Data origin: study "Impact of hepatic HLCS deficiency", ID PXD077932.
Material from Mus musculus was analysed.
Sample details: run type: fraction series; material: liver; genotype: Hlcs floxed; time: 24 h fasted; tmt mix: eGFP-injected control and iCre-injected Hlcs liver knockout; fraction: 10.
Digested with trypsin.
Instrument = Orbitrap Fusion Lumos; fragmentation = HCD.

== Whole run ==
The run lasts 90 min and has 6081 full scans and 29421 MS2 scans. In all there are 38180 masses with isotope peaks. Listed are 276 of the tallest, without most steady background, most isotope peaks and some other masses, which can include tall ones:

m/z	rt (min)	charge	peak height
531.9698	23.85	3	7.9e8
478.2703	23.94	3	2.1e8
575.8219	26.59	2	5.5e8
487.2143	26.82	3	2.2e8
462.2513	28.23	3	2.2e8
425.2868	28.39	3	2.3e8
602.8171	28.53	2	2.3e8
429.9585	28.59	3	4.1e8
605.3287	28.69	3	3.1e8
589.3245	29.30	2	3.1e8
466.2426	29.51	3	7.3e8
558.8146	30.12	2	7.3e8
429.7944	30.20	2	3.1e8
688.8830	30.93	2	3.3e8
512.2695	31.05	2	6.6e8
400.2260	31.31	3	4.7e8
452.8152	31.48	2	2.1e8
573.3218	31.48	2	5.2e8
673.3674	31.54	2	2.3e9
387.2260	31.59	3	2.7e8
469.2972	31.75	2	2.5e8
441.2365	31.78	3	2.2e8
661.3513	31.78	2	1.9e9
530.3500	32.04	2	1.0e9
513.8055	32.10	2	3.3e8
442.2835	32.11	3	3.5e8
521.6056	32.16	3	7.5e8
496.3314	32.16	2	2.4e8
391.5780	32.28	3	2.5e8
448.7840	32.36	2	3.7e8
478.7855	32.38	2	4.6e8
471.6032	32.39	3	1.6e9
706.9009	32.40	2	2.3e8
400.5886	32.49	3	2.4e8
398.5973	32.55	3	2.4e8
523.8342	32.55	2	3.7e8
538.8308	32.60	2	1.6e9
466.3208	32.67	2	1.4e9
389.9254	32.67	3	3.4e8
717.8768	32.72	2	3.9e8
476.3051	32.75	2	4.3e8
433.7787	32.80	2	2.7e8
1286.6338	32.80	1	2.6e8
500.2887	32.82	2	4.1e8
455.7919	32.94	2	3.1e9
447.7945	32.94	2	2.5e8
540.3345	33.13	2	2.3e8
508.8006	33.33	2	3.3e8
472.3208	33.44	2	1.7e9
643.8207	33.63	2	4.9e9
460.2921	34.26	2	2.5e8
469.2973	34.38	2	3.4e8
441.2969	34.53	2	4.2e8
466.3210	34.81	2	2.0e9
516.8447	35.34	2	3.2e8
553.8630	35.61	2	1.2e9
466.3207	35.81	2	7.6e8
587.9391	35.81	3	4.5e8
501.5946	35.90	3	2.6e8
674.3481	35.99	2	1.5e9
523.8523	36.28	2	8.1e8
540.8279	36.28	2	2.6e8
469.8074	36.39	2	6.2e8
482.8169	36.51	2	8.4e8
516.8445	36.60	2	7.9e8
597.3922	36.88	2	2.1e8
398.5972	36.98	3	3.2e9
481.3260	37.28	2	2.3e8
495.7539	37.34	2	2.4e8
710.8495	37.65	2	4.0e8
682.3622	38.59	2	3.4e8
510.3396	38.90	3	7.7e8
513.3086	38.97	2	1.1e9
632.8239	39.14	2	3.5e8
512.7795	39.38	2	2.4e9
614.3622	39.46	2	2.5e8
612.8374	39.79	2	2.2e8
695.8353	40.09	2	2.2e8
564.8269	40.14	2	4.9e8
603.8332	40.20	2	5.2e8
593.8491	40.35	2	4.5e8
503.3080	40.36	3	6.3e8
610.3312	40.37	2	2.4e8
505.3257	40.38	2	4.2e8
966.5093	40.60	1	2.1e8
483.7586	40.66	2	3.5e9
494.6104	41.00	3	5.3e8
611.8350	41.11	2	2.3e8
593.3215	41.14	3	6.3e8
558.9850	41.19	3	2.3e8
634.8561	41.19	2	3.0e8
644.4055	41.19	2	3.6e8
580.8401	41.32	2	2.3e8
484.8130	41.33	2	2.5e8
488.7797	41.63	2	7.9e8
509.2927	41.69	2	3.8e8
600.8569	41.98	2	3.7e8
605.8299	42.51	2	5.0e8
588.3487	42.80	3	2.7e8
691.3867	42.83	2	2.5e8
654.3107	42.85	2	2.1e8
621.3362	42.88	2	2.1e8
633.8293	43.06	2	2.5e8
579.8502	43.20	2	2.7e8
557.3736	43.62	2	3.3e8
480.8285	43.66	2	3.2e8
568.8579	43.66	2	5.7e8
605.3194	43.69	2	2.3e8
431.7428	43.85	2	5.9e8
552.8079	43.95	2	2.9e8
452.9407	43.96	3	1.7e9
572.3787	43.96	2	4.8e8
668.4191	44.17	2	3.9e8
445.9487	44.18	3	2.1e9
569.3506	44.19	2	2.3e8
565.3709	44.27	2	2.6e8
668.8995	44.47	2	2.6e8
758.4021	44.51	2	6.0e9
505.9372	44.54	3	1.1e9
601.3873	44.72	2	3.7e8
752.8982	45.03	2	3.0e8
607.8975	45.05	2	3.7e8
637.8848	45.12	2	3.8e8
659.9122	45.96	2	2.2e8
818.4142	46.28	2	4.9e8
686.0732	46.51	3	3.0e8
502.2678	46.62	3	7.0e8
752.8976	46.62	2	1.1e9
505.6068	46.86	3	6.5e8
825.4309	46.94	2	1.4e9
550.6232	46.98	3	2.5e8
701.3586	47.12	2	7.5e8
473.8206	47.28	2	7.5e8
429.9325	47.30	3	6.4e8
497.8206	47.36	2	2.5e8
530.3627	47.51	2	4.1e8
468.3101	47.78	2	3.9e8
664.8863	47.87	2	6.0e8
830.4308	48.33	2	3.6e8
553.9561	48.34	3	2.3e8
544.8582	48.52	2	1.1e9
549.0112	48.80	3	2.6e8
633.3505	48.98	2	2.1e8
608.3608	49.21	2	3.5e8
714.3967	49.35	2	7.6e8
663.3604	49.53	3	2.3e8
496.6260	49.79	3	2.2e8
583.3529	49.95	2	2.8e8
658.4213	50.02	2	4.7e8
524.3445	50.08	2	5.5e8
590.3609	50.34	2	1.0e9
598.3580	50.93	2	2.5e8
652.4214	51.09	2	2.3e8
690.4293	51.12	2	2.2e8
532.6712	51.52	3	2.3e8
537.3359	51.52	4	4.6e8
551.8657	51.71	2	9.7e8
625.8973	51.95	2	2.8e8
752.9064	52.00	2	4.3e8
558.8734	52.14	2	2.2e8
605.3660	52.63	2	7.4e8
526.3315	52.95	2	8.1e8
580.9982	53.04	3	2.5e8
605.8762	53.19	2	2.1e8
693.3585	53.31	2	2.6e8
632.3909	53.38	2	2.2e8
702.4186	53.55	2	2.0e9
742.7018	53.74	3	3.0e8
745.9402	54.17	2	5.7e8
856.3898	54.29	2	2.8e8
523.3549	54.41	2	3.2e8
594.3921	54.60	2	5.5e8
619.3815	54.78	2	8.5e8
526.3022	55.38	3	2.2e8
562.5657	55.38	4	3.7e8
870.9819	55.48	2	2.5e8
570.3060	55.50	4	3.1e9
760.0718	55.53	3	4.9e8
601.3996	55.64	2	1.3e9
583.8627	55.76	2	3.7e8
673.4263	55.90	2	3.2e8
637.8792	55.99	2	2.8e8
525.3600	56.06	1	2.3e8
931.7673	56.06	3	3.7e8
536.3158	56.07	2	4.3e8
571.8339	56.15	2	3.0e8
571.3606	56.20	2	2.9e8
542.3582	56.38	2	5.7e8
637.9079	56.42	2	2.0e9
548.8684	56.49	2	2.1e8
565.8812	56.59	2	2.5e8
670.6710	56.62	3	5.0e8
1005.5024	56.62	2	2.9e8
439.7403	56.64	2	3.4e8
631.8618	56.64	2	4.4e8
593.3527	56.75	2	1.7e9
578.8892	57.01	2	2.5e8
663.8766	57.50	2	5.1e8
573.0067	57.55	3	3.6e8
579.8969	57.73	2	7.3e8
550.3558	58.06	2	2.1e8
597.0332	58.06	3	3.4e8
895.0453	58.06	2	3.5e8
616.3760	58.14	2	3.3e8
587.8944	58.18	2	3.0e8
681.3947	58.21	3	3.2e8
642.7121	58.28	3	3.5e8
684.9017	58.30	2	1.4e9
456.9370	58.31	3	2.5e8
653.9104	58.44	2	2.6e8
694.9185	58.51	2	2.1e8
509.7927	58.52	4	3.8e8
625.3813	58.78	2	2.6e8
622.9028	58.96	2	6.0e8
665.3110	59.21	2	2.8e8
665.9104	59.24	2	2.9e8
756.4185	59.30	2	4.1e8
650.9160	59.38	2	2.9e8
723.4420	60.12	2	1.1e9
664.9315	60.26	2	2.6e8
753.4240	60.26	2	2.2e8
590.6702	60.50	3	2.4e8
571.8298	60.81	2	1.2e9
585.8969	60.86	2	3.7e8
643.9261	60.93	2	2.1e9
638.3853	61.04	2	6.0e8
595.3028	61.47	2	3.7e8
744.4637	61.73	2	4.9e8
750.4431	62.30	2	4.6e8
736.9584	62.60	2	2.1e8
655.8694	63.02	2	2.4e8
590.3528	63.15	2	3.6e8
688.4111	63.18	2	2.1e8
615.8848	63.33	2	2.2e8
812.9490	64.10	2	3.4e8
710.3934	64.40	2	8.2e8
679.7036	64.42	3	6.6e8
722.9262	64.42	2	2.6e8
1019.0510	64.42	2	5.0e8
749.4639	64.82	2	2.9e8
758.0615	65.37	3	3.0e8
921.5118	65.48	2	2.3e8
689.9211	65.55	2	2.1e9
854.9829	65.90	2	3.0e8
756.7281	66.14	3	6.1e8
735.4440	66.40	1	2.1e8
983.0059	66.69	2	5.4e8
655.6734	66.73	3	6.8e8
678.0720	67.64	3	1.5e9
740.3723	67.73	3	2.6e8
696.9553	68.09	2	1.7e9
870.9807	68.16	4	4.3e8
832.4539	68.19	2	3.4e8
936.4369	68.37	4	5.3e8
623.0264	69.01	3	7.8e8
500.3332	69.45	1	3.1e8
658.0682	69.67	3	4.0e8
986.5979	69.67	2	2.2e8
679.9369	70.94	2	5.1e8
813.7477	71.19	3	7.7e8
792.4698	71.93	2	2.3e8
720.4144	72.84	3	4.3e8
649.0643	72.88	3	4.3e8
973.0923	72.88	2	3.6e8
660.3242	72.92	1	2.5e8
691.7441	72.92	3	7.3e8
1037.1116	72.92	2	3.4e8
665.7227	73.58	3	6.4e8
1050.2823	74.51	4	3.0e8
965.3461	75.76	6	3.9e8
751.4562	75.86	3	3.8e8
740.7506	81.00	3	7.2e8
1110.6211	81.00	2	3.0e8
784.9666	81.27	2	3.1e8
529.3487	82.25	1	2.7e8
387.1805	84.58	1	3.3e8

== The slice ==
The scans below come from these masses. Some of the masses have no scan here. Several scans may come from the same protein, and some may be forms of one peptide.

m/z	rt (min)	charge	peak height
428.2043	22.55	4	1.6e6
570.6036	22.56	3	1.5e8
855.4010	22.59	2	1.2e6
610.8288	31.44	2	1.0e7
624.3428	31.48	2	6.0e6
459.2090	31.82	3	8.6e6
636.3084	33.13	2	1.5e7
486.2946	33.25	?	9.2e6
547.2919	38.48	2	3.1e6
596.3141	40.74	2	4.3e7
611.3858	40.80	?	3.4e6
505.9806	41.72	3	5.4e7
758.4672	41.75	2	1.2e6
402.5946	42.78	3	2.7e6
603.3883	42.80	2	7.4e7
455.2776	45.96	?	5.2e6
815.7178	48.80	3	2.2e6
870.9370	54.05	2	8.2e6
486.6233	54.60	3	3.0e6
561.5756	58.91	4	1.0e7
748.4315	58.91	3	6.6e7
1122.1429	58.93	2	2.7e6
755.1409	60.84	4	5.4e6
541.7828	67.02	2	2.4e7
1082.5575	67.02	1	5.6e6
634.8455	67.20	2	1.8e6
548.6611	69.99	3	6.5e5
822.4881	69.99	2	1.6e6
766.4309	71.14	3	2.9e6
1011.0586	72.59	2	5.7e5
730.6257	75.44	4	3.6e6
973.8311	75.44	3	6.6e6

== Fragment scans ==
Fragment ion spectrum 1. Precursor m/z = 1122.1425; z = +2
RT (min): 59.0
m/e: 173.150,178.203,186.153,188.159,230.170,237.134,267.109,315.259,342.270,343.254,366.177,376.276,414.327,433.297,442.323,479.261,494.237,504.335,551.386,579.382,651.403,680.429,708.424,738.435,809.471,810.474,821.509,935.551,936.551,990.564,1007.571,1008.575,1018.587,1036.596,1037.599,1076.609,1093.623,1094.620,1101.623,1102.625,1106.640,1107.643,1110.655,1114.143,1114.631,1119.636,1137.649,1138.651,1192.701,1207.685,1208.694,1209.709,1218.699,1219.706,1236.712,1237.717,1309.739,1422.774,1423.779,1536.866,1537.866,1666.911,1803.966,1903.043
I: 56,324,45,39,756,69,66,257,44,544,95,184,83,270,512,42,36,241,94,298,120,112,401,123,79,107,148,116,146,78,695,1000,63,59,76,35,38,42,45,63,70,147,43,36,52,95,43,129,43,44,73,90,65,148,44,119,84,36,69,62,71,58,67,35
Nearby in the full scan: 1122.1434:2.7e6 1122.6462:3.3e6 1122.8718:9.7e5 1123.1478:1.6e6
Interpreted peaks: 376.276 (y1+ +K(+229.16)), 433.297 (y2+ +G), 504.335 (y3+ +A), 651.403 (y4+ +F), 738.435 (y5+ +S), 809.471 (y6+ +A), 1007.571 (y8+ +PT), 1106.640 (y9+ +V), 1207.685 (y10+ +T), 1422.774 (y12+ +NT), 343.254 (b1+ +(+229.16)-I), 442.323 (b2+ +V), 579.382 (b3+ +H), 708.424 (b4+ +E), 821.509 (b5+ +L), 935.551 (b6+ +N), 1036.596 (b7+ +T), 1137.649 (b8+ +T), 1236.712 (b9+ +V), 1018.587 (b7-H2O+), 1119.636 (b8-H2O+), 1218.699 (b9-H2O+), 315.259 (a1+), 414.327 (a2+), 551.386 (a3+), 680.429 (a4+), 237.134 (int VH), 267.109 (int HE), 366.177 (int VHE), 479.261 (int VHEL), 494.237 (int HELN), 230.170 (intact tag), 1037.599 (b7+ 13C)
Best match: (+229.16)-IVHELNTTVPTASFAGK(+229.16)
Est. probability: 99%
Protein: Protein MIX23 (Mix23, Q8R3Q6)

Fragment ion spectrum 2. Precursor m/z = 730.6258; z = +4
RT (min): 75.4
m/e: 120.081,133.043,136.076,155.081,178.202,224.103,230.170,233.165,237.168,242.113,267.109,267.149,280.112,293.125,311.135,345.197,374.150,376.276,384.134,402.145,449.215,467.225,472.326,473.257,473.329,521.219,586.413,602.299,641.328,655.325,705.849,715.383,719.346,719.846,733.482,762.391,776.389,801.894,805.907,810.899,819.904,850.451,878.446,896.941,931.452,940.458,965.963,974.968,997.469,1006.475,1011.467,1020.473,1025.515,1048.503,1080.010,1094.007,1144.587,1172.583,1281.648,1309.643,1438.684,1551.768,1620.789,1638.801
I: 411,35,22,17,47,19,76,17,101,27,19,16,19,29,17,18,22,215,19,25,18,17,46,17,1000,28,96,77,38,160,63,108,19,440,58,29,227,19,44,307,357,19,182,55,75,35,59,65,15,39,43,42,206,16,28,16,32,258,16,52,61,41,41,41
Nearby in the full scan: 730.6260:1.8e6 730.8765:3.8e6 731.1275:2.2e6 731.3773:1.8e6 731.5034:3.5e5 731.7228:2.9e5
Interpreted peaks: 376.276 (y1+ +K(+229.16)), 473.329 (y2+ +P), 237.168 (y2++), 586.413 (y3+ +L), 733.482 (y4+ +F), 345.197 (b1+ +(+229.16)-D), 473.257 (b2+ +Q), 602.299 (b3+ +E), 715.383 (b4+ +L), 878.446 (b5+ +Y), 1025.515 (b6+ +F), 1172.583 (b7+ +F), 1309.643 (b8+ +H), 655.325 (b8++), 1438.684 (b9+ +E), 719.846 (b9++), 1551.768 (b10+ +L), 776.389 (b10++), 1638.801 (b11+ +S), 819.904 (b11++), 896.941 (b13++ +PG), 940.458 (b14++ +S), 1020.473 (b15++ +C(+57.02)), 1094.007 (b16++ +F), 1620.789 (b11-H2O+), 810.899 (b11-H2O++), 931.452 (b14-H2O++), 1011.467 (b15-H2O++), 850.451 (a5+), 1144.587 (a7+), 1281.648 (a8+), 155.081 (int PG), 224.103 (int SPG-H2O), 242.113 (int SPG), 267.109 (int HE), 402.145 (int PGSC(+57.02)), 467.225 (int HELS), 120.081 (Imm-F), 133.043 (Imm-C(cam)), 136.076 (Imm-Y), 230.170 (intact tag)
Best match: (+229.16)-DQELYFFHELSPGSC(+57.02)FFLPK(+229.16)
Est. probability: 99%
Protein: Threonine--tRNA ligase 1, cytoplasmic (Tars1, Q9D0R2)

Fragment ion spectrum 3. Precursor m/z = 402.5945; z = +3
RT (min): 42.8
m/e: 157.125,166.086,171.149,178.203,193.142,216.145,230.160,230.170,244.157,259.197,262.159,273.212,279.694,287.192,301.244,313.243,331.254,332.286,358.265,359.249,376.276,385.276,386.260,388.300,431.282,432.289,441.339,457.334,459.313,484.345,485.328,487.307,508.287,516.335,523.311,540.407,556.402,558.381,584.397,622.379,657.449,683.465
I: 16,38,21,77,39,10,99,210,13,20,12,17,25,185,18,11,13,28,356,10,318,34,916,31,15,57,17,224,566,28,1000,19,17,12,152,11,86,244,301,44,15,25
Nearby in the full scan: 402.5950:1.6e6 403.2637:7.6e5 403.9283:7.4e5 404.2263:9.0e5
Interpreted peaks: 376.276 (y1+ +K(+229.16)), 523.311 (y2+ +M(+15.99)), 262.159 (y2++), 622.379 (y3+ +V), 287.192 (b1+ +(+229.16)-G), 386.260 (b2+ +V), 485.328 (b3+ +V), 584.397 (b4+ +V), 683.465 (b5+ +V), 359.249 (y1-NH3+), 459.313 (y2-CH4SO+), 230.160 (y2-CH4SO++), 558.381 (y3-CH4SO+), 657.449 (y4-CH4SO+), 259.197 (a1+), 358.265 (a2+), 457.334 (a3+), 556.402 (a4+), 230.170 (intact tag)
Best match: (+229.16)-GVVVVM(+15.99)K(+229.16)
Est. probability: 99%
Protein: Large ribosomal subunit protein eL28 (Rpl28, P41105)

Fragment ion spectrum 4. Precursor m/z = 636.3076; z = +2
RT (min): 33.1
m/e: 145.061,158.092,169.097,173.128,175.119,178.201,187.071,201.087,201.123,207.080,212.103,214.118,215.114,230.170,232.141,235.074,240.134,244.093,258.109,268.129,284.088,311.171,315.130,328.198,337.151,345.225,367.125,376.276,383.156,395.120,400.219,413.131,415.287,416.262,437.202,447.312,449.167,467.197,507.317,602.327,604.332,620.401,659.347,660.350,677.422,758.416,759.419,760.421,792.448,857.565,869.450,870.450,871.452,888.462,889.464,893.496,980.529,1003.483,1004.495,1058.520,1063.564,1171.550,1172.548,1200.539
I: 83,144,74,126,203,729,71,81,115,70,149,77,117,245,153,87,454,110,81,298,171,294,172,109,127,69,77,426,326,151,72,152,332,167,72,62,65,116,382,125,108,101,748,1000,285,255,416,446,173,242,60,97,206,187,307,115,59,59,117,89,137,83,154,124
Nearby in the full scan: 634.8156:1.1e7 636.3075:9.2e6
Interpreted peaks: nothing assigned
Best match: none found

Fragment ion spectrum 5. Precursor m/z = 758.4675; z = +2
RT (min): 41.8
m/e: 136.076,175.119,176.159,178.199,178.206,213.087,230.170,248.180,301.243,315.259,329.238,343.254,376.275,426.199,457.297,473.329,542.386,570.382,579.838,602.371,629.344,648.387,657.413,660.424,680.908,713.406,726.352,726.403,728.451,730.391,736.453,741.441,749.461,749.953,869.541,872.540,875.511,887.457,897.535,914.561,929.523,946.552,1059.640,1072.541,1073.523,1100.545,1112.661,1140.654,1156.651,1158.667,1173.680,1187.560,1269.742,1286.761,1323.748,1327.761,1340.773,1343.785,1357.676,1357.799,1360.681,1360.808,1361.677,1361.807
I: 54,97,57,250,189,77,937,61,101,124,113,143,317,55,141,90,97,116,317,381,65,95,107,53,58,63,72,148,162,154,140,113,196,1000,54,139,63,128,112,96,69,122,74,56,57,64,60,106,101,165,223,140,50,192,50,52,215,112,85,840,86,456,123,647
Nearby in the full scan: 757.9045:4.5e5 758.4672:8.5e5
Interpreted peaks: 376.275 (y1+ +K(+229.16)), 602.371 (y3+ +PE), 946.552 (y6+ +STR), 1059.640 (y7+ +L), 1173.680 (y8+ +N), 343.254 (b1+ +(+229.16)-L), 457.297 (b2+ +N), 570.382 (b3+ +L), 657.413 (b4+ +S), 914.561 (b6+ +TR), 1140.654 (b8+ +PE), 929.523 (y6-NH3+), 1156.651 (y8-NH3+), 741.441 (b5-NH3+), 897.535 (b6-NH3+), 315.259 (a1+), 542.386 (a3+), 1112.661 (a8+), 749.461 (precursor-H2O++), 749.953 (precursor-NH3++), 230.170 (intact tag)
Best match: (+229.16)-LNLSTRPEK(+229.16)
Est. probability: 99%
Protein: Threonine--tRNA ligase 1, cytoplasmic (Tars1, Q9D0R2)

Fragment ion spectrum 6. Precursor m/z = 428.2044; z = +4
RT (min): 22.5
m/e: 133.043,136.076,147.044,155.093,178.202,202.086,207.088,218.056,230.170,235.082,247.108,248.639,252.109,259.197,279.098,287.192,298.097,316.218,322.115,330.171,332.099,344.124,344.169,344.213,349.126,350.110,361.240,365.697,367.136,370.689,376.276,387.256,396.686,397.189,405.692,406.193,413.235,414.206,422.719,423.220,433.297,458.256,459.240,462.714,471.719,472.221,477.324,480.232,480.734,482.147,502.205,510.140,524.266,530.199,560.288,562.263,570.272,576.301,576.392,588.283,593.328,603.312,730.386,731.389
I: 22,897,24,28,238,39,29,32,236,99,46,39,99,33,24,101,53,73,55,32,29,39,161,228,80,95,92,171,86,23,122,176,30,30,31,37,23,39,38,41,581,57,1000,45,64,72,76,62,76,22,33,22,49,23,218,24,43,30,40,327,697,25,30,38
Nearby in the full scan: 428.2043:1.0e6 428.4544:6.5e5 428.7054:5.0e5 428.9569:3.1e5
Interpreted peaks: 376.276 (y1+ +K(+229.16)), 433.297 (y2+ +G), 593.328 (y3+ +C(+57.02)), 730.386 (y4+ +H), 365.697 (y4++), 422.719 (y5++ +N), 480.232 (y6++ +D), 287.192 (b1+ +(+229.16)-G), 344.213 (b2+ +G), 459.240 (b3+ +D), 588.283 (b4+ +E), 576.301 (y3-NH3+), 414.206 (y5-NH3++), 471.719 (y6-NH3++), 570.272 (b4-H2O+), 259.197 (a1+), 316.218 (a2+), 560.288 (a4+), 252.109 (int NH), 279.098 (int YD), 298.097 (int HC(+57.02)), 367.136 (int DNH), 530.199 (int YDNH), 133.043 (Imm-C(cam)), 136.076 (Imm-Y), 230.170 (intact tag), 472.221 (y6-NH3++ 13C)
Best match: (+229.16)-GGDEYDNHC(+57.02)GK(+229.16)
Est. probability: 99%
Protein: Cation-dependent mannose-6-phosphate receptor (M6pr, P24668)

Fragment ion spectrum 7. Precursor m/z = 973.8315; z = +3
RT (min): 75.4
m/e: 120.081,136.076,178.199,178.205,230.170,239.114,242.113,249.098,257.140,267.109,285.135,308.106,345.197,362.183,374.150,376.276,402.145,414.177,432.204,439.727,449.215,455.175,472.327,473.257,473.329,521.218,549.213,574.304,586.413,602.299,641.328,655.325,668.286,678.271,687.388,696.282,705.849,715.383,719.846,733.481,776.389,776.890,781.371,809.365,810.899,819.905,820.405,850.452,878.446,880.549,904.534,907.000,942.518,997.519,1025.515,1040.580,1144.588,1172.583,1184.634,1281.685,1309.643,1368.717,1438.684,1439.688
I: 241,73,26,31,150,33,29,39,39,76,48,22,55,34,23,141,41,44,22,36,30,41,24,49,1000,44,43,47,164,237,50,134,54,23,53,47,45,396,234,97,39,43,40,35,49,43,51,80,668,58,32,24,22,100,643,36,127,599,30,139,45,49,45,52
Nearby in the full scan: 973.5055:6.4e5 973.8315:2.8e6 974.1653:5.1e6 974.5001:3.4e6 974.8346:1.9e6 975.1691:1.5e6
Same neutral mass as scan 2, in a different charge state and at about the same time. The peaks in common include scan 2's b9+, b9++, b10++, b11++, y1+, y2+, y3+ and y4+.
Interpreted peaks: 376.276 (y1+ +K(+229.16)), 473.329 (y2+ +P), 586.413 (y3+ +L), 733.481 (y4+ +F), 880.549 (y5+ +F), 1040.580 (y6+ +C(+57.02)), 1184.634 (y8+ +GS), 1281.685 (y9+ +P), 1368.717 (y10+ +S), 345.197 (b1+ +(+229.16)-D), 473.257 (b2+ +Q), 602.299 (b3+ +E), 715.383 (b4+ +L), 878.446 (b5+ +Y), 1025.515 (b6+ +F), 1172.583 (b7+ +F), 1309.643 (b8+ +H), 655.325 (b8++), 1438.684 (b9+ +E), 719.846 (b9++), 776.389 (b10++ +L), 819.905 (b11++ +S), 810.899 (b11-H2O++), 574.304 (a3+), 687.388 (a4+), 850.452 (a5+), 997.519 (a6+), 1144.588 (a7+), 239.114 (int HE-CO), 242.113 (int SPG), 249.098 (int HE-H2O), 257.140 (int FH-CO), 267.109 (int HE), 285.135 (int FH), 308.106 (int C(+57.02)F), 402.145 (int PGSC(+57.02)), 414.177 (int FHE), 432.204 (int FFH), 455.175 (int C(+57.02)FF), 549.213 (int PGSC(+57.02)F), 696.282 (int PGSC(+57.02)FF), 120.081 (Imm-F), 136.076 (Imm-Y), 230.170 (intact tag), 776.890 (b10++ 13C), 820.405 (b11++ 13C), 1439.688 (b9+ 13C)
Best match: (+229.16)-DQELYFFHELSPGSC(+57.02)FFLPK(+229.16)
Est. probability: 99%
Protein: Threonine--tRNA ligase 1, cytoplasmic (Tars1, Q9D0R2)

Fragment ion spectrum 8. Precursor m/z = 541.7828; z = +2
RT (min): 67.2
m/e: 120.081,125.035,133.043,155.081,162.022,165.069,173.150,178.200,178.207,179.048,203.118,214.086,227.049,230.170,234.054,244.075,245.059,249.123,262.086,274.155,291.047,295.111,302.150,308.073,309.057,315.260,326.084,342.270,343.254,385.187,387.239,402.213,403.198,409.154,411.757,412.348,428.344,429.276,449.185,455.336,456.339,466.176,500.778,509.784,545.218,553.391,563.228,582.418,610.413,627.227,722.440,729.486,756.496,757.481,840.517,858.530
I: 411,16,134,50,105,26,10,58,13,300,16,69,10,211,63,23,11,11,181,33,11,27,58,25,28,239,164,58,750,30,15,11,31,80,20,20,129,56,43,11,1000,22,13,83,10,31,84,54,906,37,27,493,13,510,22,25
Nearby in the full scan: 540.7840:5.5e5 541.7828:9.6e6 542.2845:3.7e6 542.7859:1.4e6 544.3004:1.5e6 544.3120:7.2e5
Interpreted peaks: 179.048 (y1+ +C(+57.02)), 326.084 (y2+ +M(+15.99)), 627.227 (y5+ +PGF), 343.254 (b1+ +(+229.16)-I), 456.339 (b2+ +I), 553.391 (b3+ +P), 610.413 (b4+ +G), 757.481 (b5+ +F), 262.086 (y2-CH4SO+), 308.073 (y2-H2O+), 409.154 (y3-CH4SO+), 466.176 (y4-CH4SO+), 563.228 (y5-CH4SO+), 840.517 (b6-CH4SO+), 315.260 (a1+), 428.344 (a2+), 582.418 (a4+), 729.486 (a5+), 509.784 (precursor-CH4SO++), 155.081 (int PG), 295.111 (int FM(+15.99)), 302.150 (int PGF), 449.185 (int PGFM(+15.99)), 120.081 (Imm-F), 133.043 (Imm-C(cam)), 230.170 (intact tag)
Best match: (+229.16)-IIPGFM(+15.99)C(+57.02)
Est. probability: 99%
Protein: Peptidyl-prolyl cis-trans isomerase A (Ppia, P17742)

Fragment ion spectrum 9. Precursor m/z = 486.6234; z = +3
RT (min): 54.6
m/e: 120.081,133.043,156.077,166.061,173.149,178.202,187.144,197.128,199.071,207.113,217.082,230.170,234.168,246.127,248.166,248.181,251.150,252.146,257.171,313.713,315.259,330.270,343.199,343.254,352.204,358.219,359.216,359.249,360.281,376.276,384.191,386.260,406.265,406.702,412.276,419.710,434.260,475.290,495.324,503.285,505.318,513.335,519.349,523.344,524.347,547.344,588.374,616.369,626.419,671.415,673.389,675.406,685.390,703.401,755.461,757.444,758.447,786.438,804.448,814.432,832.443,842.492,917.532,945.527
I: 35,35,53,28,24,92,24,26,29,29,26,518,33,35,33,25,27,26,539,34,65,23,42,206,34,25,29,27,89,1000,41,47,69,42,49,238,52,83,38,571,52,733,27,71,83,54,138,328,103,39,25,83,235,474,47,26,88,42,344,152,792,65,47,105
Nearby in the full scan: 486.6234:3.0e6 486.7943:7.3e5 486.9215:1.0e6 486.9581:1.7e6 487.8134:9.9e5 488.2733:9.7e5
Interpreted peaks: 376.276 (y1+ +K(+229.16)), 513.335 (y2+ +H), 257.171 (y2++), 626.419 (y3+ +I), 313.713 (y3++), 755.461 (y4+ +E), 842.492 (y5+ +S), 343.254 (b1+ +(+229.16)-L), 503.285 (b2+ +C(+57.02)), 616.369 (b3+ +L), 703.401 (b4+ +S), 832.443 (b5+ +E), 945.527 (b6+ +I), 359.249 (y1-NH3+), 495.324 (y2-H2O+), 685.390 (b4-H2O+), 814.432 (b5-H2O+), 315.259 (a1+), 475.290 (a2+), 588.374 (a3+), 675.406 (a4+), 804.448 (a5+), 917.532 (a6+), 199.071 (int SE-H2O), 217.082 (int SE), 251.150 (int IH), 133.043 (Imm-C(cam)), 230.170 (intact tag)
Best match: (+229.16)-LC(+57.02)LSEIHK(+229.16)
Est. probability: 99%
Protein: Insulin receptor (Insr, P15208)

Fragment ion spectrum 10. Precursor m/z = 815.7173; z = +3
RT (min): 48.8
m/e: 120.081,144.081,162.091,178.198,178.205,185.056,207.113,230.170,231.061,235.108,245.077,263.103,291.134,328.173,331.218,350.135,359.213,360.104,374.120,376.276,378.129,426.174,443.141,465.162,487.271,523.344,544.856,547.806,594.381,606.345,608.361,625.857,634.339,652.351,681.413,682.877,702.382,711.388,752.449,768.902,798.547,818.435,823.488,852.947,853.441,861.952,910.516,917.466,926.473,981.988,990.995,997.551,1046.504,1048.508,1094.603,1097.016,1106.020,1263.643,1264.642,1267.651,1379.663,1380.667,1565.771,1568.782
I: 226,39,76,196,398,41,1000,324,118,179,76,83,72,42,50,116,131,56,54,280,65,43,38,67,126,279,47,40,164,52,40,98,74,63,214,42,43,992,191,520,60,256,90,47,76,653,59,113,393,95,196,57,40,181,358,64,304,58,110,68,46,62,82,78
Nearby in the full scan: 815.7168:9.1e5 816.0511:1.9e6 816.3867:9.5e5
Interpreted peaks: 376.276 (y1+ +K(+229.16)), 523.344 (y2+ +F), 594.381 (y3+ +A), 681.413 (y4+ +S), 752.449 (y5+ +A), 823.488 (y6+ +A), 910.516 (y7+ +S), 997.551 (y8+ +S), 1094.603 (y9+ +P), 547.806 (y9++), 625.857 (y10++ +R), 682.877 (y11++ +N), 711.388 (y12++ +G), 768.902 (y13++ +D), 818.435 (y14++ +V), 861.952 (y15++ +S), 926.473 (y16++ +E), 990.995 (y17++ +E), 1048.508 (y18++ +D), 1106.020 (y19++ +D), 235.108 (b2+ +SF), 350.135 (b3+ +D), 465.162 (b4+ +D), 702.382 (y12-H2O++), 852.947 (y15-H2O++), 853.441 (y15-NH3++), 917.466 (y16-H2O++), 981.988 (y17-H2O++), 1097.016 (y19-H2O++), 207.113 (a2+), 231.061 (int DD), 245.077 (int DE), 263.103 (int FD), 328.173 (int GNR), 360.104 (int DDE), 374.120 (int DEE), 378.129 (int FDD), 120.081 (Imm-F), 230.170 (intact tag)
Best match: SFDDEESVDGNRPSSAASAFK(+229.16)
Est. probability: 99%
Protein: CLIP-associating protein 2 (Clasp2, Q8BRT1)

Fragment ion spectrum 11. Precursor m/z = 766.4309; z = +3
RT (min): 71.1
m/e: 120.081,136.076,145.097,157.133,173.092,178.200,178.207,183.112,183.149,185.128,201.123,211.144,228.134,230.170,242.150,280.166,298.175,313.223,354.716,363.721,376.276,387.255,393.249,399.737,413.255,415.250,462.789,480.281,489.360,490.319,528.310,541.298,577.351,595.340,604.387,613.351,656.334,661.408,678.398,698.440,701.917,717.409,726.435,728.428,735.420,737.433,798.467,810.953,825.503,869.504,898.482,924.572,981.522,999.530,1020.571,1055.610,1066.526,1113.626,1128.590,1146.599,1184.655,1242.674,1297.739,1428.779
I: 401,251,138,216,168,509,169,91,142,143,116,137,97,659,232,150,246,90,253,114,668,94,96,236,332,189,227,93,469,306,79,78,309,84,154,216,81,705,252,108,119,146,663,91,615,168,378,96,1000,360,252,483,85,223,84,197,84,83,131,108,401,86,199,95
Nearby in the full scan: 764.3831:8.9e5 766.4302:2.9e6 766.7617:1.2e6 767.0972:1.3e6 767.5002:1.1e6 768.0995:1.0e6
Interpreted peaks: 376.276 (y1+ +K(+229.16)), 489.360 (y2+ +L), 604.387 (y3+ +D), 661.408 (y4+ +G), 798.467 (y5+ +H), 399.737 (y5++), 869.504 (y6+ +A), 1113.626 (y8+ +LM), 1242.674 (y9+ +E), 415.250 (b2+ +(+229.16)-GQ), 613.351 (b4+ +PT), 726.435 (b5+ +L), 825.503 (b6+ +V), 924.572 (b7+ +V), 1055.610 (b8+ +M), 1184.655 (b9+ +E), 1297.739 (b10+ +L), 1428.779 (b11+ +M), 595.340 (b4-H2O+), 387.255 (a2+), 698.440 (a5+), 230.170 (intact tag)
Best match: (+229.16)-GQPTLVVMELMAHGDLK(+229.16)
Est. probability: 99%
Protein: Insulin receptor (Insr, P15208)

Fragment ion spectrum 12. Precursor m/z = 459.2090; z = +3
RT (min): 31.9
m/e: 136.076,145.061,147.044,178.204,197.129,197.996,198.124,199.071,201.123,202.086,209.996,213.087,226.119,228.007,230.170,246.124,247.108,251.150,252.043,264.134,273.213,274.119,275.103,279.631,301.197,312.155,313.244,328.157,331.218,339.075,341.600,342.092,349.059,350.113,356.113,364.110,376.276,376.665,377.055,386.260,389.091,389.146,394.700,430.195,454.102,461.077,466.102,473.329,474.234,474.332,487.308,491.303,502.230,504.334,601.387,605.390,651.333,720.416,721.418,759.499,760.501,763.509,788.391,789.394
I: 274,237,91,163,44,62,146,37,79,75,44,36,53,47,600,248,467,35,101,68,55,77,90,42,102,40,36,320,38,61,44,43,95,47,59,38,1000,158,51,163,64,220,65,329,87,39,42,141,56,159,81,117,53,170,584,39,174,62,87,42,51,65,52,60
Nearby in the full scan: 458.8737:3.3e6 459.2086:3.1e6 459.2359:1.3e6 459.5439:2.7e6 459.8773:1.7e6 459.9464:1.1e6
Interpreted peaks: nothing assigned
Best match: unassigned

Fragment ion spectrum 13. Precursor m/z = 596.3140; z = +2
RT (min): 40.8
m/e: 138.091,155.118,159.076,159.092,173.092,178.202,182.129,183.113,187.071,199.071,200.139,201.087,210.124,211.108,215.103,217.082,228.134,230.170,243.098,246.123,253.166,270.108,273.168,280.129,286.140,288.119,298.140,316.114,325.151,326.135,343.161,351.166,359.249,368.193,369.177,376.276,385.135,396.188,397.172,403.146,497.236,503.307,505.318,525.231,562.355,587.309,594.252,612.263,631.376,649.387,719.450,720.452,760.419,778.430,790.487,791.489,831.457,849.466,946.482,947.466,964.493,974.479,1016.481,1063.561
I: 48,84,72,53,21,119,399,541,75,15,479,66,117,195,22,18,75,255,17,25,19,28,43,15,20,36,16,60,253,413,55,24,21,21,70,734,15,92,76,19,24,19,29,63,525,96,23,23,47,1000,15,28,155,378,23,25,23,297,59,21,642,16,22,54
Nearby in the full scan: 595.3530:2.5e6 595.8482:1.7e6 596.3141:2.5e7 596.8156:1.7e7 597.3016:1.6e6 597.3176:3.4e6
Interpreted peaks: 376.276 (y1+ +K(+229.16)), 562.355 (y2+ +W), 649.387 (y3+ +S), 778.430 (y4+ +E), 849.466 (y5+ +A), 964.493 (y6+ +D), 1063.561 (y7+ +V), 228.134 (b2+ +QV), 343.161 (b3+ +D), 359.249 (y1-NH3+), 631.376 (y3-H2O+), 760.419 (y4-H2O+), 831.457 (y5-H2O+), 946.482 (y6-H2O+), 947.466 (y6-NH3+), 210.124 (b2-H2O+), 211.108 (b2-NH3+), 325.151 (b3-H2O+), 326.135 (b3-NH3+), 396.188 (b4-H2O+), 397.172 (b4-NH3+), 525.231 (b5-H2O+), 612.263 (b6-H2O+), 200.139 (a2+), 587.309 (precursor-H2O++), 159.076 (int DA-CO), 173.092 (int AE-CO), 187.071 (int DA), 199.071 (int ES-H2O), 201.087 (int AE), 215.103 (int VD), 217.082 (int ES), 270.108 (int AES-H2O), 286.140 (int VDA), 288.119 (int AES), 316.114 (int DAE), 403.146 (int DAES), 159.092 (Imm-W), 230.170 (intact tag)
Best match: QVDAESWK(+229.16)
Est. probability: 99%
Protein: Threonine--tRNA ligase 1, cytoplasmic (Tars1, Q9D0R2)

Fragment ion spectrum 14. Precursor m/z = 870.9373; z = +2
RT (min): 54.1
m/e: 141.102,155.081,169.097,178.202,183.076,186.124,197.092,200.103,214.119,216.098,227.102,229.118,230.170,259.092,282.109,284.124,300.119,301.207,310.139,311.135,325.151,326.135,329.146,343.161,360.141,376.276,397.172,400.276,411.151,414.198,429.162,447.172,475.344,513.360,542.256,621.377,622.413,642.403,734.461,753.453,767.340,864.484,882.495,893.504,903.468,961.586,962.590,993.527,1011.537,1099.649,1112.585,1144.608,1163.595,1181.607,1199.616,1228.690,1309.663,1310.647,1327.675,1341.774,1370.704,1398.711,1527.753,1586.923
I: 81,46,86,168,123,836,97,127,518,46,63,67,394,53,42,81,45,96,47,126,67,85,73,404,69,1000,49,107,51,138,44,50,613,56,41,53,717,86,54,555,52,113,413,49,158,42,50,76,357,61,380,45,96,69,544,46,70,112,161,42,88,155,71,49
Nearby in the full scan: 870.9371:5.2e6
Interpreted peaks: 376.276 (y1+ +K(+229.16)), 475.344 (y2+ +V), 622.413 (y3+ +F), 753.453 (y4+ +M), 882.495 (y5+ +E), 1011.537 (y6+ +E), 1112.585 (y7+ +T), 1199.616 (y8+ +S), 1327.675 (y9+ +Q), 1398.711 (y10+ +A), 1527.753 (y11+ +E), 214.119 (b2+ +NV), 343.161 (b3+ +E), 414.198 (b4+ +A), 542.256 (b5+ +Q), 864.484 (y5-H2O+), 993.527 (y6-H2O+), 1181.607 (y8-H2O+), 1309.663 (y9-H2O+), 1310.647 (y9-NH3+), 197.092 (b2-NH3+), 325.151 (b3-H2O+), 326.135 (b3-NH3+), 397.172 (b4-NH3+), 186.124 (a2+), 200.103 (int AQ), 216.098 (int QS), 229.118 (int VE), 259.092 (int EE), 311.135 (int EAQ-H2O), 329.146 (int EAQ), 360.141 (int TEE), 447.172 (int STEE), 230.170 (intact tag)
Best match: NVEAQSTEEMFVK(+229.16)
Est. probability: 99%
Protein: Leukocyte surface antigen CD47 (Cd47, Q61735)

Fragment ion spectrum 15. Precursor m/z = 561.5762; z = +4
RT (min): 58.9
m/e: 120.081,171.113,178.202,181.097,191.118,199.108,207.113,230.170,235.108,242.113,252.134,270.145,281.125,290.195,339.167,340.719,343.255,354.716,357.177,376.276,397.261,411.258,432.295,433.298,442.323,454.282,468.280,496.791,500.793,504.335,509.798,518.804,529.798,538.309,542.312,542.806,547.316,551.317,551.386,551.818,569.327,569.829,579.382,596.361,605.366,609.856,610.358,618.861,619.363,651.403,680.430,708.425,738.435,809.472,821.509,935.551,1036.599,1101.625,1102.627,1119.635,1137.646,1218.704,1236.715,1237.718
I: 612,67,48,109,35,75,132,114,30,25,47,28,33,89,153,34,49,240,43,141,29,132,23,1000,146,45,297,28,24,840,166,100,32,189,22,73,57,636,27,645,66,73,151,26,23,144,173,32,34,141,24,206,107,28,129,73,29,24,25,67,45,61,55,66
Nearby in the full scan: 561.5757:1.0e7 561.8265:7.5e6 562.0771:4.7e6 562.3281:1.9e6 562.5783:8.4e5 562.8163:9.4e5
The same neutral mass as scan 1, in a different charge state and at about the same time. Shared peaks include that scan's b8+, b9+, y1+, y2+, y3+, y4+, y5+ and y6+.
Interpreted peaks: 376.276 (y1+ +K(+229.16)), 433.298 (y2+ +G), 504.335 (y3+ +A), 651.403 (y4+ +F), 738.435 (y5+ +S), 809.472 (y6+ +A), 343.255 (b1+ +(+229.16)-I), 442.323 (b2+ +V), 579.382 (b3+ +H), 290.195 (b3++), 708.425 (b4+ +E), 354.716 (b4++), 821.509 (b5+ +L), 411.258 (b5++), 935.551 (b6+ +N), 468.280 (b6++), 1036.599 (b7+ +T), 518.804 (b7++), 1137.646 (b8+ +T), 569.327 (b8++), 1236.715 (b9+ +V), 618.861 (b9++), 509.798 (b7-H2O++), 1119.635 (b8-H2O+), 1218.704 (b9-H2O+), 609.856 (b9-H2O++), 551.386 (a3+), 680.430 (a4+), 171.113 (int PT-CO), 181.097 (int PT-H2O), 199.108 (int PT), 207.113 (int SF-CO), 235.108 (int SF), 252.134 (int PTA-H2O), 270.145 (int PTA), 339.167 (int ELN-H2O), 357.177 (int ELN), 120.081 (Imm-F), 230.170 (intact tag), 569.829 (b8++ 13C), 610.358 (b9-H2O++ 13C), 619.363 (b9++ 13C), 1237.718 (b9+ 13C)
Best match: (+229.16)-IVHELNTTVPTASFAGK(+229.16)
Est. probability: 99%
Protein: Protein MIX23 (Mix23, Q8R3Q6)

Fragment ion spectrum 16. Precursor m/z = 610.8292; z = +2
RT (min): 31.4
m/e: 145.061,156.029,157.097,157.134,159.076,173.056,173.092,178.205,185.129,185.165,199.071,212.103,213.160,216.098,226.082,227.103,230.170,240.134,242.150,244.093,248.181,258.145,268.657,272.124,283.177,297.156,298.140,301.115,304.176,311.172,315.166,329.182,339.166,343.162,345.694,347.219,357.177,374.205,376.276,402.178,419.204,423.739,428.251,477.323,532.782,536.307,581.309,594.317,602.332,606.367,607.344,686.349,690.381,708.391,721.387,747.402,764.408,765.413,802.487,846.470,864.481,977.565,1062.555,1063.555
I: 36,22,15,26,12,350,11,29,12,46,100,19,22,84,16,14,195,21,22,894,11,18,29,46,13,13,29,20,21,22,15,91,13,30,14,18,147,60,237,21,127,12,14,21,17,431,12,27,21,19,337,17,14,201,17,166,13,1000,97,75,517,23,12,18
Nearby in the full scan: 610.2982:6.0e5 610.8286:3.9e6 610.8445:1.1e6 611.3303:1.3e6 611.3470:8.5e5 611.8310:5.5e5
Interpreted peaks: 376.276 (y1+ +K(+229.16)), 536.307 (y2+ +C(+57.02)), 607.344 (y3+ +A), 708.391 (y4+ +T), 765.413 (y5+ +G), 864.481 (y6+ +V), 977.565 (y7+ +I), 173.056 (b2+ +DG), 244.093 (b3+ +A), 357.177 (b4+ +I), 690.381 (y4-H2O+), 747.402 (y5-H2O+), 374.205 (y5-H2O++), 846.470 (y6-H2O+), 423.739 (y6-H2O++), 226.082 (b3-H2O+), 339.166 (b4-H2O+), 145.061 (a2+), 216.098 (a3+), 329.182 (a4+), 157.097 (int VG), 157.134 (int AI-CO), 159.076 (int GT), 173.092 (int TA), 185.129 (int AI), 185.165 (int IV-CO), 213.160 (int IV), 240.134 (int VGT-H2O), 242.150 (int GAI), 258.145 (int VGT), 230.170 (intact tag)
Best match: DGAIVGTAC(+57.02)K(+229.16)
Est. probability: 99%
Protein: Coronin-7 (Coro7, Q9D2V7)

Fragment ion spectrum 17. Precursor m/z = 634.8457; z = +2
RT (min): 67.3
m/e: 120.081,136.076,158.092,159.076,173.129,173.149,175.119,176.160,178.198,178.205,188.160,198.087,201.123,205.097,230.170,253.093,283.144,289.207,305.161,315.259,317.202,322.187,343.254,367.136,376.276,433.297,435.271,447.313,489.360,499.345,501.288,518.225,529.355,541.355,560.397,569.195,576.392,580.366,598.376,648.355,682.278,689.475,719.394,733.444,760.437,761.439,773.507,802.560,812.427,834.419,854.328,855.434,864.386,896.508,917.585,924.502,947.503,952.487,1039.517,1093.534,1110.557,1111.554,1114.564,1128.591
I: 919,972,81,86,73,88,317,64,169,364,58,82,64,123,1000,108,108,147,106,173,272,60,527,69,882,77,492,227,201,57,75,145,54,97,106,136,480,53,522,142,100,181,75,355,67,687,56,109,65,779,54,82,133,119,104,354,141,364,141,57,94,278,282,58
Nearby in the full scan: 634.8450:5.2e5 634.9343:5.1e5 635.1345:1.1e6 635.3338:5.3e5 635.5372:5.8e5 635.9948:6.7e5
Interpreted peaks: 175.119 (y1+ +R), 322.187 (y2+ +F), 435.271 (y3+ +L), 855.434 (y7+), 952.487 (y8+ +P), 317.202 (b1+ +(+229.16)-S), 501.288 (b3+ +PS), 648.355 (b4+ +F), 719.394 (b5+ +A), 834.419 (b6+ +D), 947.503 (b7+ +L), 158.092 (y1-NH3+), 305.161 (y2-NH3+), 289.207 (a1+), 518.225 (int PSFAD), 120.081 (Imm-F), 230.170 (intact tag)
Best match: (+229.16)-SPSFADLFR
Est. probability: 99%
Protein: Solute carrier family 22 member 1 (Slc22a1, O08966)

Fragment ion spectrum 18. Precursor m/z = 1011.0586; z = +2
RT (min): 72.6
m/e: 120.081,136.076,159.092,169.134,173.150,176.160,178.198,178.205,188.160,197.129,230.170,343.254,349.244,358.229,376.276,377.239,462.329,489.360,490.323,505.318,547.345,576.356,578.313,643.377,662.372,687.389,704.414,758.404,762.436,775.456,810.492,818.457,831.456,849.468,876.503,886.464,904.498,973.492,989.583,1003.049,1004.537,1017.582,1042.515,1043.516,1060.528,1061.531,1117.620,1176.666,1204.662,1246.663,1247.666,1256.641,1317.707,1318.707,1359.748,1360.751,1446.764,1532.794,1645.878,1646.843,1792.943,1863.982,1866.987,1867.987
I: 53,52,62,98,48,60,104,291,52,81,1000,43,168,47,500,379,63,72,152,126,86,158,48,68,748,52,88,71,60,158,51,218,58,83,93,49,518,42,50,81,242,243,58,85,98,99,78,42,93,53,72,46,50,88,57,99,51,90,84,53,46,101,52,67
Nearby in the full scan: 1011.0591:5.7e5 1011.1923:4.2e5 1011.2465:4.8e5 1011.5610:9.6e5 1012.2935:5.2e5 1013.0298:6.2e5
Interpreted peaks: 376.276 (y1+ +K(+229.16)), 505.318 (y2+ +E), 576.356 (y3+ +A), 704.414 (y4+ +Q), 818.457 (y5+ +N), 1004.537 (y6+ +W), 1117.620 (y7+ +I), 1246.663 (y8+ +E), 1359.748 (y9+ +I), 377.239 (b1+ +(+229.16)-F), 490.323 (b2+ +L), 547.345 (b3+ +G), 662.372 (b4+ +D), 775.456 (b5+ +I), 904.498 (b6+ +E), 1017.582 (b7+ +I), 1317.707 (b9+ +WN), 687.389 (y4-NH3+), 349.244 (a1+), 462.329 (a2+), 876.503 (a6+), 989.583 (a7+), 120.081 (Imm-F), 159.092 (Imm-W), 230.170 (intact tag), 1247.666 (y8+ 13C)
Best match: (+229.16)-FLGDIEIWNQAEK(+229.16)
Est. probability: 99%
Protein: Threonine--tRNA ligase 1, cytoplasmic (Tars1, Q9D0R2)

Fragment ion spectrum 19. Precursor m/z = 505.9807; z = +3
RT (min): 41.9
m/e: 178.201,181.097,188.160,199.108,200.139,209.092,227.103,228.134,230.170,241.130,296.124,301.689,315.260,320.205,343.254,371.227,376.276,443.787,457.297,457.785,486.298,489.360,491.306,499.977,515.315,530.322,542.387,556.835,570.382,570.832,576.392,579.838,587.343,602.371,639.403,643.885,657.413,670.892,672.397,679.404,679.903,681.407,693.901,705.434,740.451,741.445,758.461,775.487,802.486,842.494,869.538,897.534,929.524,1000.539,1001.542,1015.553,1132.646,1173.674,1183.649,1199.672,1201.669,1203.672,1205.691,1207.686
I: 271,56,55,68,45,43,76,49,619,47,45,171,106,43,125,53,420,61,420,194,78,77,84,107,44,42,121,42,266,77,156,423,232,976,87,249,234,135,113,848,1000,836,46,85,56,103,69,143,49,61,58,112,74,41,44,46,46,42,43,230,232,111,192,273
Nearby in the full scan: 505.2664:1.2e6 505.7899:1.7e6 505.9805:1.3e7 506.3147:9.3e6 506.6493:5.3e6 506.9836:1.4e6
The same neutral mass as scan 5, in a different charge state and at about the same time. Recurring here: scan 5's b1+, b2+, b3+, b4+, y1+, y3+ and y8+.
Interpreted peaks: 376.276 (y1+ +K(+229.16)), 602.371 (y3+ +PE), 301.689 (y3++), 530.322 (y7++), 1173.674 (y8+ +N), 587.343 (y8++), 343.254 (b1+ +(+229.16)-L), 457.297 (b2+ +N), 570.382 (b3+ +L), 657.413 (b4+ +S), 758.461 (b5+ +T), 457.785 (b6++ +R), 570.832 (b8++ +PE), 371.227 (y4-NH3++), 842.494 (y5-NH3+), 929.524 (y6-NH3+), 639.403 (b4-H2O+), 740.451 (b5-H2O+), 897.534 (b6-NH3+), 315.260 (a1+), 542.387 (a3+), 499.977 (precursor-H2O+++), 230.170 (intact tag)
Best match: (+229.16)-LNLSTRPEK(+229.16)
Est. probability: 99%
Protein: Threonine--tRNA ligase 1, cytoplasmic (Tars1, Q9D0R2)

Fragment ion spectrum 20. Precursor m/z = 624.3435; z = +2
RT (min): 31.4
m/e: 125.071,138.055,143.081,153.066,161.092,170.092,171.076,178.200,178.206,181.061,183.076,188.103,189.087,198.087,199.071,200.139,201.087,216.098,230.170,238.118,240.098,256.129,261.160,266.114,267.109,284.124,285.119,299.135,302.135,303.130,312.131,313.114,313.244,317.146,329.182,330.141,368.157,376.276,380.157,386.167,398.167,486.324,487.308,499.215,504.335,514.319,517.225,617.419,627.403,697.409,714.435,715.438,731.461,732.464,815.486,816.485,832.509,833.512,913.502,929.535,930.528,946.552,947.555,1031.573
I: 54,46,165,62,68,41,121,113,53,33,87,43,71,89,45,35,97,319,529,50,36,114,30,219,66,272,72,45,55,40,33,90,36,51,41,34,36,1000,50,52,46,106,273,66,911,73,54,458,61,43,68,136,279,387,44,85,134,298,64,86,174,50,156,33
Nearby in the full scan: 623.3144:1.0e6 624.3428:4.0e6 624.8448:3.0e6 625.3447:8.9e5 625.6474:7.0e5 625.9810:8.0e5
Interpreted peaks: 376.276 (y1+ +K(+229.16)), 504.335 (y2+ +Q), 617.419 (y3+ +L), 731.461 (y4+ +N), 832.509 (y5+ +T), 946.552 (y6+ +N), 201.087 (b2+ +(+42.01)-AS), 302.135 (b3+ +T), 517.225 (b5+ +NT), 486.324 (y2-H2O+), 487.308 (y2-NH3+), 714.435 (y4-NH3+), 815.486 (y5-NH3+), 183.076 (b2-H2O+), 284.124 (b3-H2O+), 398.167 (b4-H2O+), 499.215 (b5-H2O+), 161.092 (int ST-CO), 171.076 (int ST-H2O), 188.103 (int TN-CO), 189.087 (int ST), 198.087 (int TN-H2O), 216.098 (int TN), 285.119 (int STN-H2O), 299.135 (int TNT-H2O), 303.130 (int STN), 312.131 (int NTN-H2O), 317.146 (int TNT), 329.182 (int TNL), 330.141 (int NTN), 230.170 (intact tag)
Best match: (+42.01)-ASTNTNLQK(+229.16)
Est. probability: 99%
Protein: Vacuolar protein sorting-associated protein 4B (Vps4b, P46467)

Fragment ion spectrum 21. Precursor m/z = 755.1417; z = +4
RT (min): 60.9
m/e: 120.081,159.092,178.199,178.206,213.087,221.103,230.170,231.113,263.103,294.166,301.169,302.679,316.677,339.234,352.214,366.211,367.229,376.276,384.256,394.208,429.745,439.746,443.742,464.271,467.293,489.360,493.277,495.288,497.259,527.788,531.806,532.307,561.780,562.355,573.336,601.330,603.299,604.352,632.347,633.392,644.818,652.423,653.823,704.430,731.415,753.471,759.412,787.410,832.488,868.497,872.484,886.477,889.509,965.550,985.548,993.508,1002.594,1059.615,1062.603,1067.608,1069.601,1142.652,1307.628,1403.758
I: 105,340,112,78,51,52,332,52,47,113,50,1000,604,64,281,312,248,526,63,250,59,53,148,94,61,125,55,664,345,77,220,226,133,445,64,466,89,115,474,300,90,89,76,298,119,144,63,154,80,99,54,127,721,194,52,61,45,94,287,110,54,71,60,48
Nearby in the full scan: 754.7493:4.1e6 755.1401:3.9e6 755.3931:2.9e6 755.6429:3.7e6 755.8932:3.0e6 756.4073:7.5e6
Interpreted peaks: nothing assigned
Best match: unassigned

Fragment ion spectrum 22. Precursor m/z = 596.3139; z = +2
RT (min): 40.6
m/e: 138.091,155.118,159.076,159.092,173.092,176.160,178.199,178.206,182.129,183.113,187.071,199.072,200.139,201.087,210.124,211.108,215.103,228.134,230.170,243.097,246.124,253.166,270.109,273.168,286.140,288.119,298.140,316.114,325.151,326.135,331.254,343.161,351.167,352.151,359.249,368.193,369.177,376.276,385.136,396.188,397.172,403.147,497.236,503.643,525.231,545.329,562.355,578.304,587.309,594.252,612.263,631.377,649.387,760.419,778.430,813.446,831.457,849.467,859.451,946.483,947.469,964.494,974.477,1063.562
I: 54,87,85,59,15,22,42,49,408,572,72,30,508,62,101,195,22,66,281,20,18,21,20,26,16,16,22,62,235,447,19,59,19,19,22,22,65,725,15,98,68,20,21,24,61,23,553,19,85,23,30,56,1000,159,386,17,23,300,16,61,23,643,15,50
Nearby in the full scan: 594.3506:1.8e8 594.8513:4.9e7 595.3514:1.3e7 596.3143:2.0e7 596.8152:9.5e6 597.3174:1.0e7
The same precursor as scan 13 and at about the same time. Recurring here: that scan's b3+, y1+, y2+, y3+, y4+, y5+, y6+ and y7+.
Interpreted peaks: 376.276 (y1+ +K(+229.16)), 562.355 (y2+ +W), 649.387 (y3+ +S), 778.430 (y4+ +E), 849.467 (y5+ +A), 964.494 (y6+ +D), 1063.562 (y7+ +V), 228.134 (b2+ +QV), 343.161 (b3+ +D), 359.249 (y1-NH3+), 545.329 (y2-NH3+), 631.377 (y3-H2O+), 760.419 (y4-H2O+), 831.457 (y5-H2O+), 946.483 (y6-H2O+), 947.469 (y6-NH3+), 210.124 (b2-H2O+), 211.108 (b2-NH3+), 325.151 (b3-H2O+), 326.135 (b3-NH3+), 396.188 (b4-H2O+), 397.172 (b4-NH3+), 525.231 (b5-H2O+), 612.263 (b6-H2O+), 200.139 (a2+), 587.309 (precursor-H2O++), 159.076 (int DA-CO), 173.092 (int AE-CO), 187.071 (int DA), 201.087 (int AE), 215.103 (int VD), 270.109 (int AES-H2O), 286.140 (int VDA), 288.119 (int AES), 316.114 (int DAE), 403.147 (int DAES), 159.092 (Imm-W), 230.170 (intact tag)
Best match: QVDAESWK(+229.16)
Est. probability: 99%
Protein: Threonine--tRNA ligase 1, cytoplasmic (Tars1, Q9D0R2)

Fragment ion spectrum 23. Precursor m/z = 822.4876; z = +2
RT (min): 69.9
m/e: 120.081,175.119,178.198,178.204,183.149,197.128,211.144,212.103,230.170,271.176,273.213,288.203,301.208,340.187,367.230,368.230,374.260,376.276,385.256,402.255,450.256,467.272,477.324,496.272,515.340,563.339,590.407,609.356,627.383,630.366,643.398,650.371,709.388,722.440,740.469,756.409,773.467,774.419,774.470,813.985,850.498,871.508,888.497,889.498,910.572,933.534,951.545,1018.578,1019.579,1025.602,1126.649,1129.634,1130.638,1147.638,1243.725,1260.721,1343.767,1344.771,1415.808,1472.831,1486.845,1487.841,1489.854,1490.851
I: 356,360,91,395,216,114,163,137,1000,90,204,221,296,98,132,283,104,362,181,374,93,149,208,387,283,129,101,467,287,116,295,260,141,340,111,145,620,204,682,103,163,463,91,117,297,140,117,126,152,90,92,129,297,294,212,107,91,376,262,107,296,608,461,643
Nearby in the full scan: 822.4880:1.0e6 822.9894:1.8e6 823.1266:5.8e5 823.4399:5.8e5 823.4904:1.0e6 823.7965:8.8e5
Interpreted peaks: 175.119 (y1+ +R), 288.203 (y2+ +I), 385.256 (y3+ +P), 773.467 (y6+ +FQL), 888.497 (y7+ +D), 1129.634 (y9+ +QL), 1343.767 (y11+ +TI), 301.208 (b1+ +(+229.16)-A), 402.255 (b2+ +T), 515.340 (b3+ +I), 643.398 (b4+ +Q), 871.508 (b6+ +LD), 1018.578 (b7+ +F), 271.176 (y2-NH3+), 368.230 (y3-NH3+), 273.213 (a1+), 374.260 (a2+), 120.081 (Imm-F), 230.170 (intact tag), 1019.579 (b7+ 13C)
Best match: (+229.16)-ATIQLDFQLPIR
Est. probability: 99%
Protein: Threonine--tRNA ligase 1, cytoplasmic (Tars1, Q9D0R2) (or a close relative)

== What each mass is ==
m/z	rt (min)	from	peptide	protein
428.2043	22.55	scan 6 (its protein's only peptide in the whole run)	(+229.16)-GGDEYDNHC(+57.02)GK(+229.16)	M6pr (rests on one peptide)
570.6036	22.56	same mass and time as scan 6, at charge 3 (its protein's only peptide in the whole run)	(+229.16)-GGDEYDNHC(+57.02)GK(+229.16)	M6pr (rests on one peptide)
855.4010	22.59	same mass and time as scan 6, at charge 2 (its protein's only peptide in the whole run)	(+229.16)-GGDEYDNHC(+57.02)GK(+229.16)	M6pr (rests on one peptide)
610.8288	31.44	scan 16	DGAIVGTAC(+57.02)K(+229.16)	Coro7
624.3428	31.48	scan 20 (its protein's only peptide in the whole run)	(+42.01)-ASTNTNLQK(+229.16)	Vps4b (rests on one peptide)
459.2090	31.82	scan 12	unknown	-
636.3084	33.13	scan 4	unknown	-
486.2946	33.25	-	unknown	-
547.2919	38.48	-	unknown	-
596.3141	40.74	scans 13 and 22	QVDAESWK(+229.16)	Tars1
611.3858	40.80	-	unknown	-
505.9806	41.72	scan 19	(+229.16)-LNLSTRPEK(+229.16)	Tars1
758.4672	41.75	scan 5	(+229.16)-LNLSTRPEK(+229.16)	Tars1
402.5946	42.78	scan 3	(+229.16)-GVVVVM(+15.99)K(+229.16)	Rpl28
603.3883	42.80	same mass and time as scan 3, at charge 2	(+229.16)-GVVVVM(+15.99)K(+229.16)	Rpl28
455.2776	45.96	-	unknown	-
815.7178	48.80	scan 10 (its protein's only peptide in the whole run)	SFDDEESVDGNRPSSAASAFK(+229.16)	Clasp2 (rests on one peptide)
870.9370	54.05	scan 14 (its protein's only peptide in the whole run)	NVEAQSTEEMFVK(+229.16)	Cd47 (rests on one peptide)
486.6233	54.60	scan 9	(+229.16)-LC(+57.02)LSEIHK(+229.16)	Insr
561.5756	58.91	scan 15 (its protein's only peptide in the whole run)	(+229.16)-IVHELNTTVPTASFAGK(+229.16)	Mix23 (rests on one peptide)
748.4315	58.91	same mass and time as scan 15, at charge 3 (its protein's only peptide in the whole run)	(+229.16)-IVHELNTTVPTASFAGK(+229.16)	Mix23 (rests on one peptide)
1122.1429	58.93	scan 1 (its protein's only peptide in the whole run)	(+229.16)-IVHELNTTVPTASFAGK(+229.16)	Mix23 (rests on one peptide)
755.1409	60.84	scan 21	unknown	-
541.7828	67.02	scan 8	(+229.16)-IIPGFM(+15.99)C(+57.02)	Ppia
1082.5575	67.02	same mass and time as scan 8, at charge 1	(+229.16)-IIPGFM(+15.99)C(+57.02)	Ppia
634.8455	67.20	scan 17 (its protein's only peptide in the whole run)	(+229.16)-SPSFADLFR	Slc22a1 (rests on one peptide)
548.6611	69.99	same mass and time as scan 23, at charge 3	(+229.16)-ATIQLDFQLPIR	Tars1 (or a close relative)
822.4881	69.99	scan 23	(+229.16)-ATIQLDFQLPIR	Tars1 (or a close relative)
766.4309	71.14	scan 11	(+229.16)-GQPTLVVMELMAHGDLK(+229.16)	Insr
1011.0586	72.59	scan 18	(+229.16)-FLGDIEIWNQAEK(+229.16)	Tars1
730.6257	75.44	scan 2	(+229.16)-DQELYFFHELSPGSC(+57.02)FFLPK(+229.16)	Tars1
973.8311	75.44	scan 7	(+229.16)-DQELYFFHELSPGSC(+57.02)FFLPK(+229.16)	Tars1

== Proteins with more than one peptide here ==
- Scans 2, 5, 7, 13, 18, 19, 22 and 23: 5 peptides of Threonine--tRNA ligase 1, cytoplasmic (Tars1, Q9D0R2). These scans cover residues 91-98, 328-347, 495-516 and 558-569 of its 722 residues. 1 of the peptides could also come from a close relative.
- Scans 9 and 11: 2 peptides of Insulin receptor (Insr, P15208). These scans cover residues 461-468 and 1086-1102 of its 1372 residues.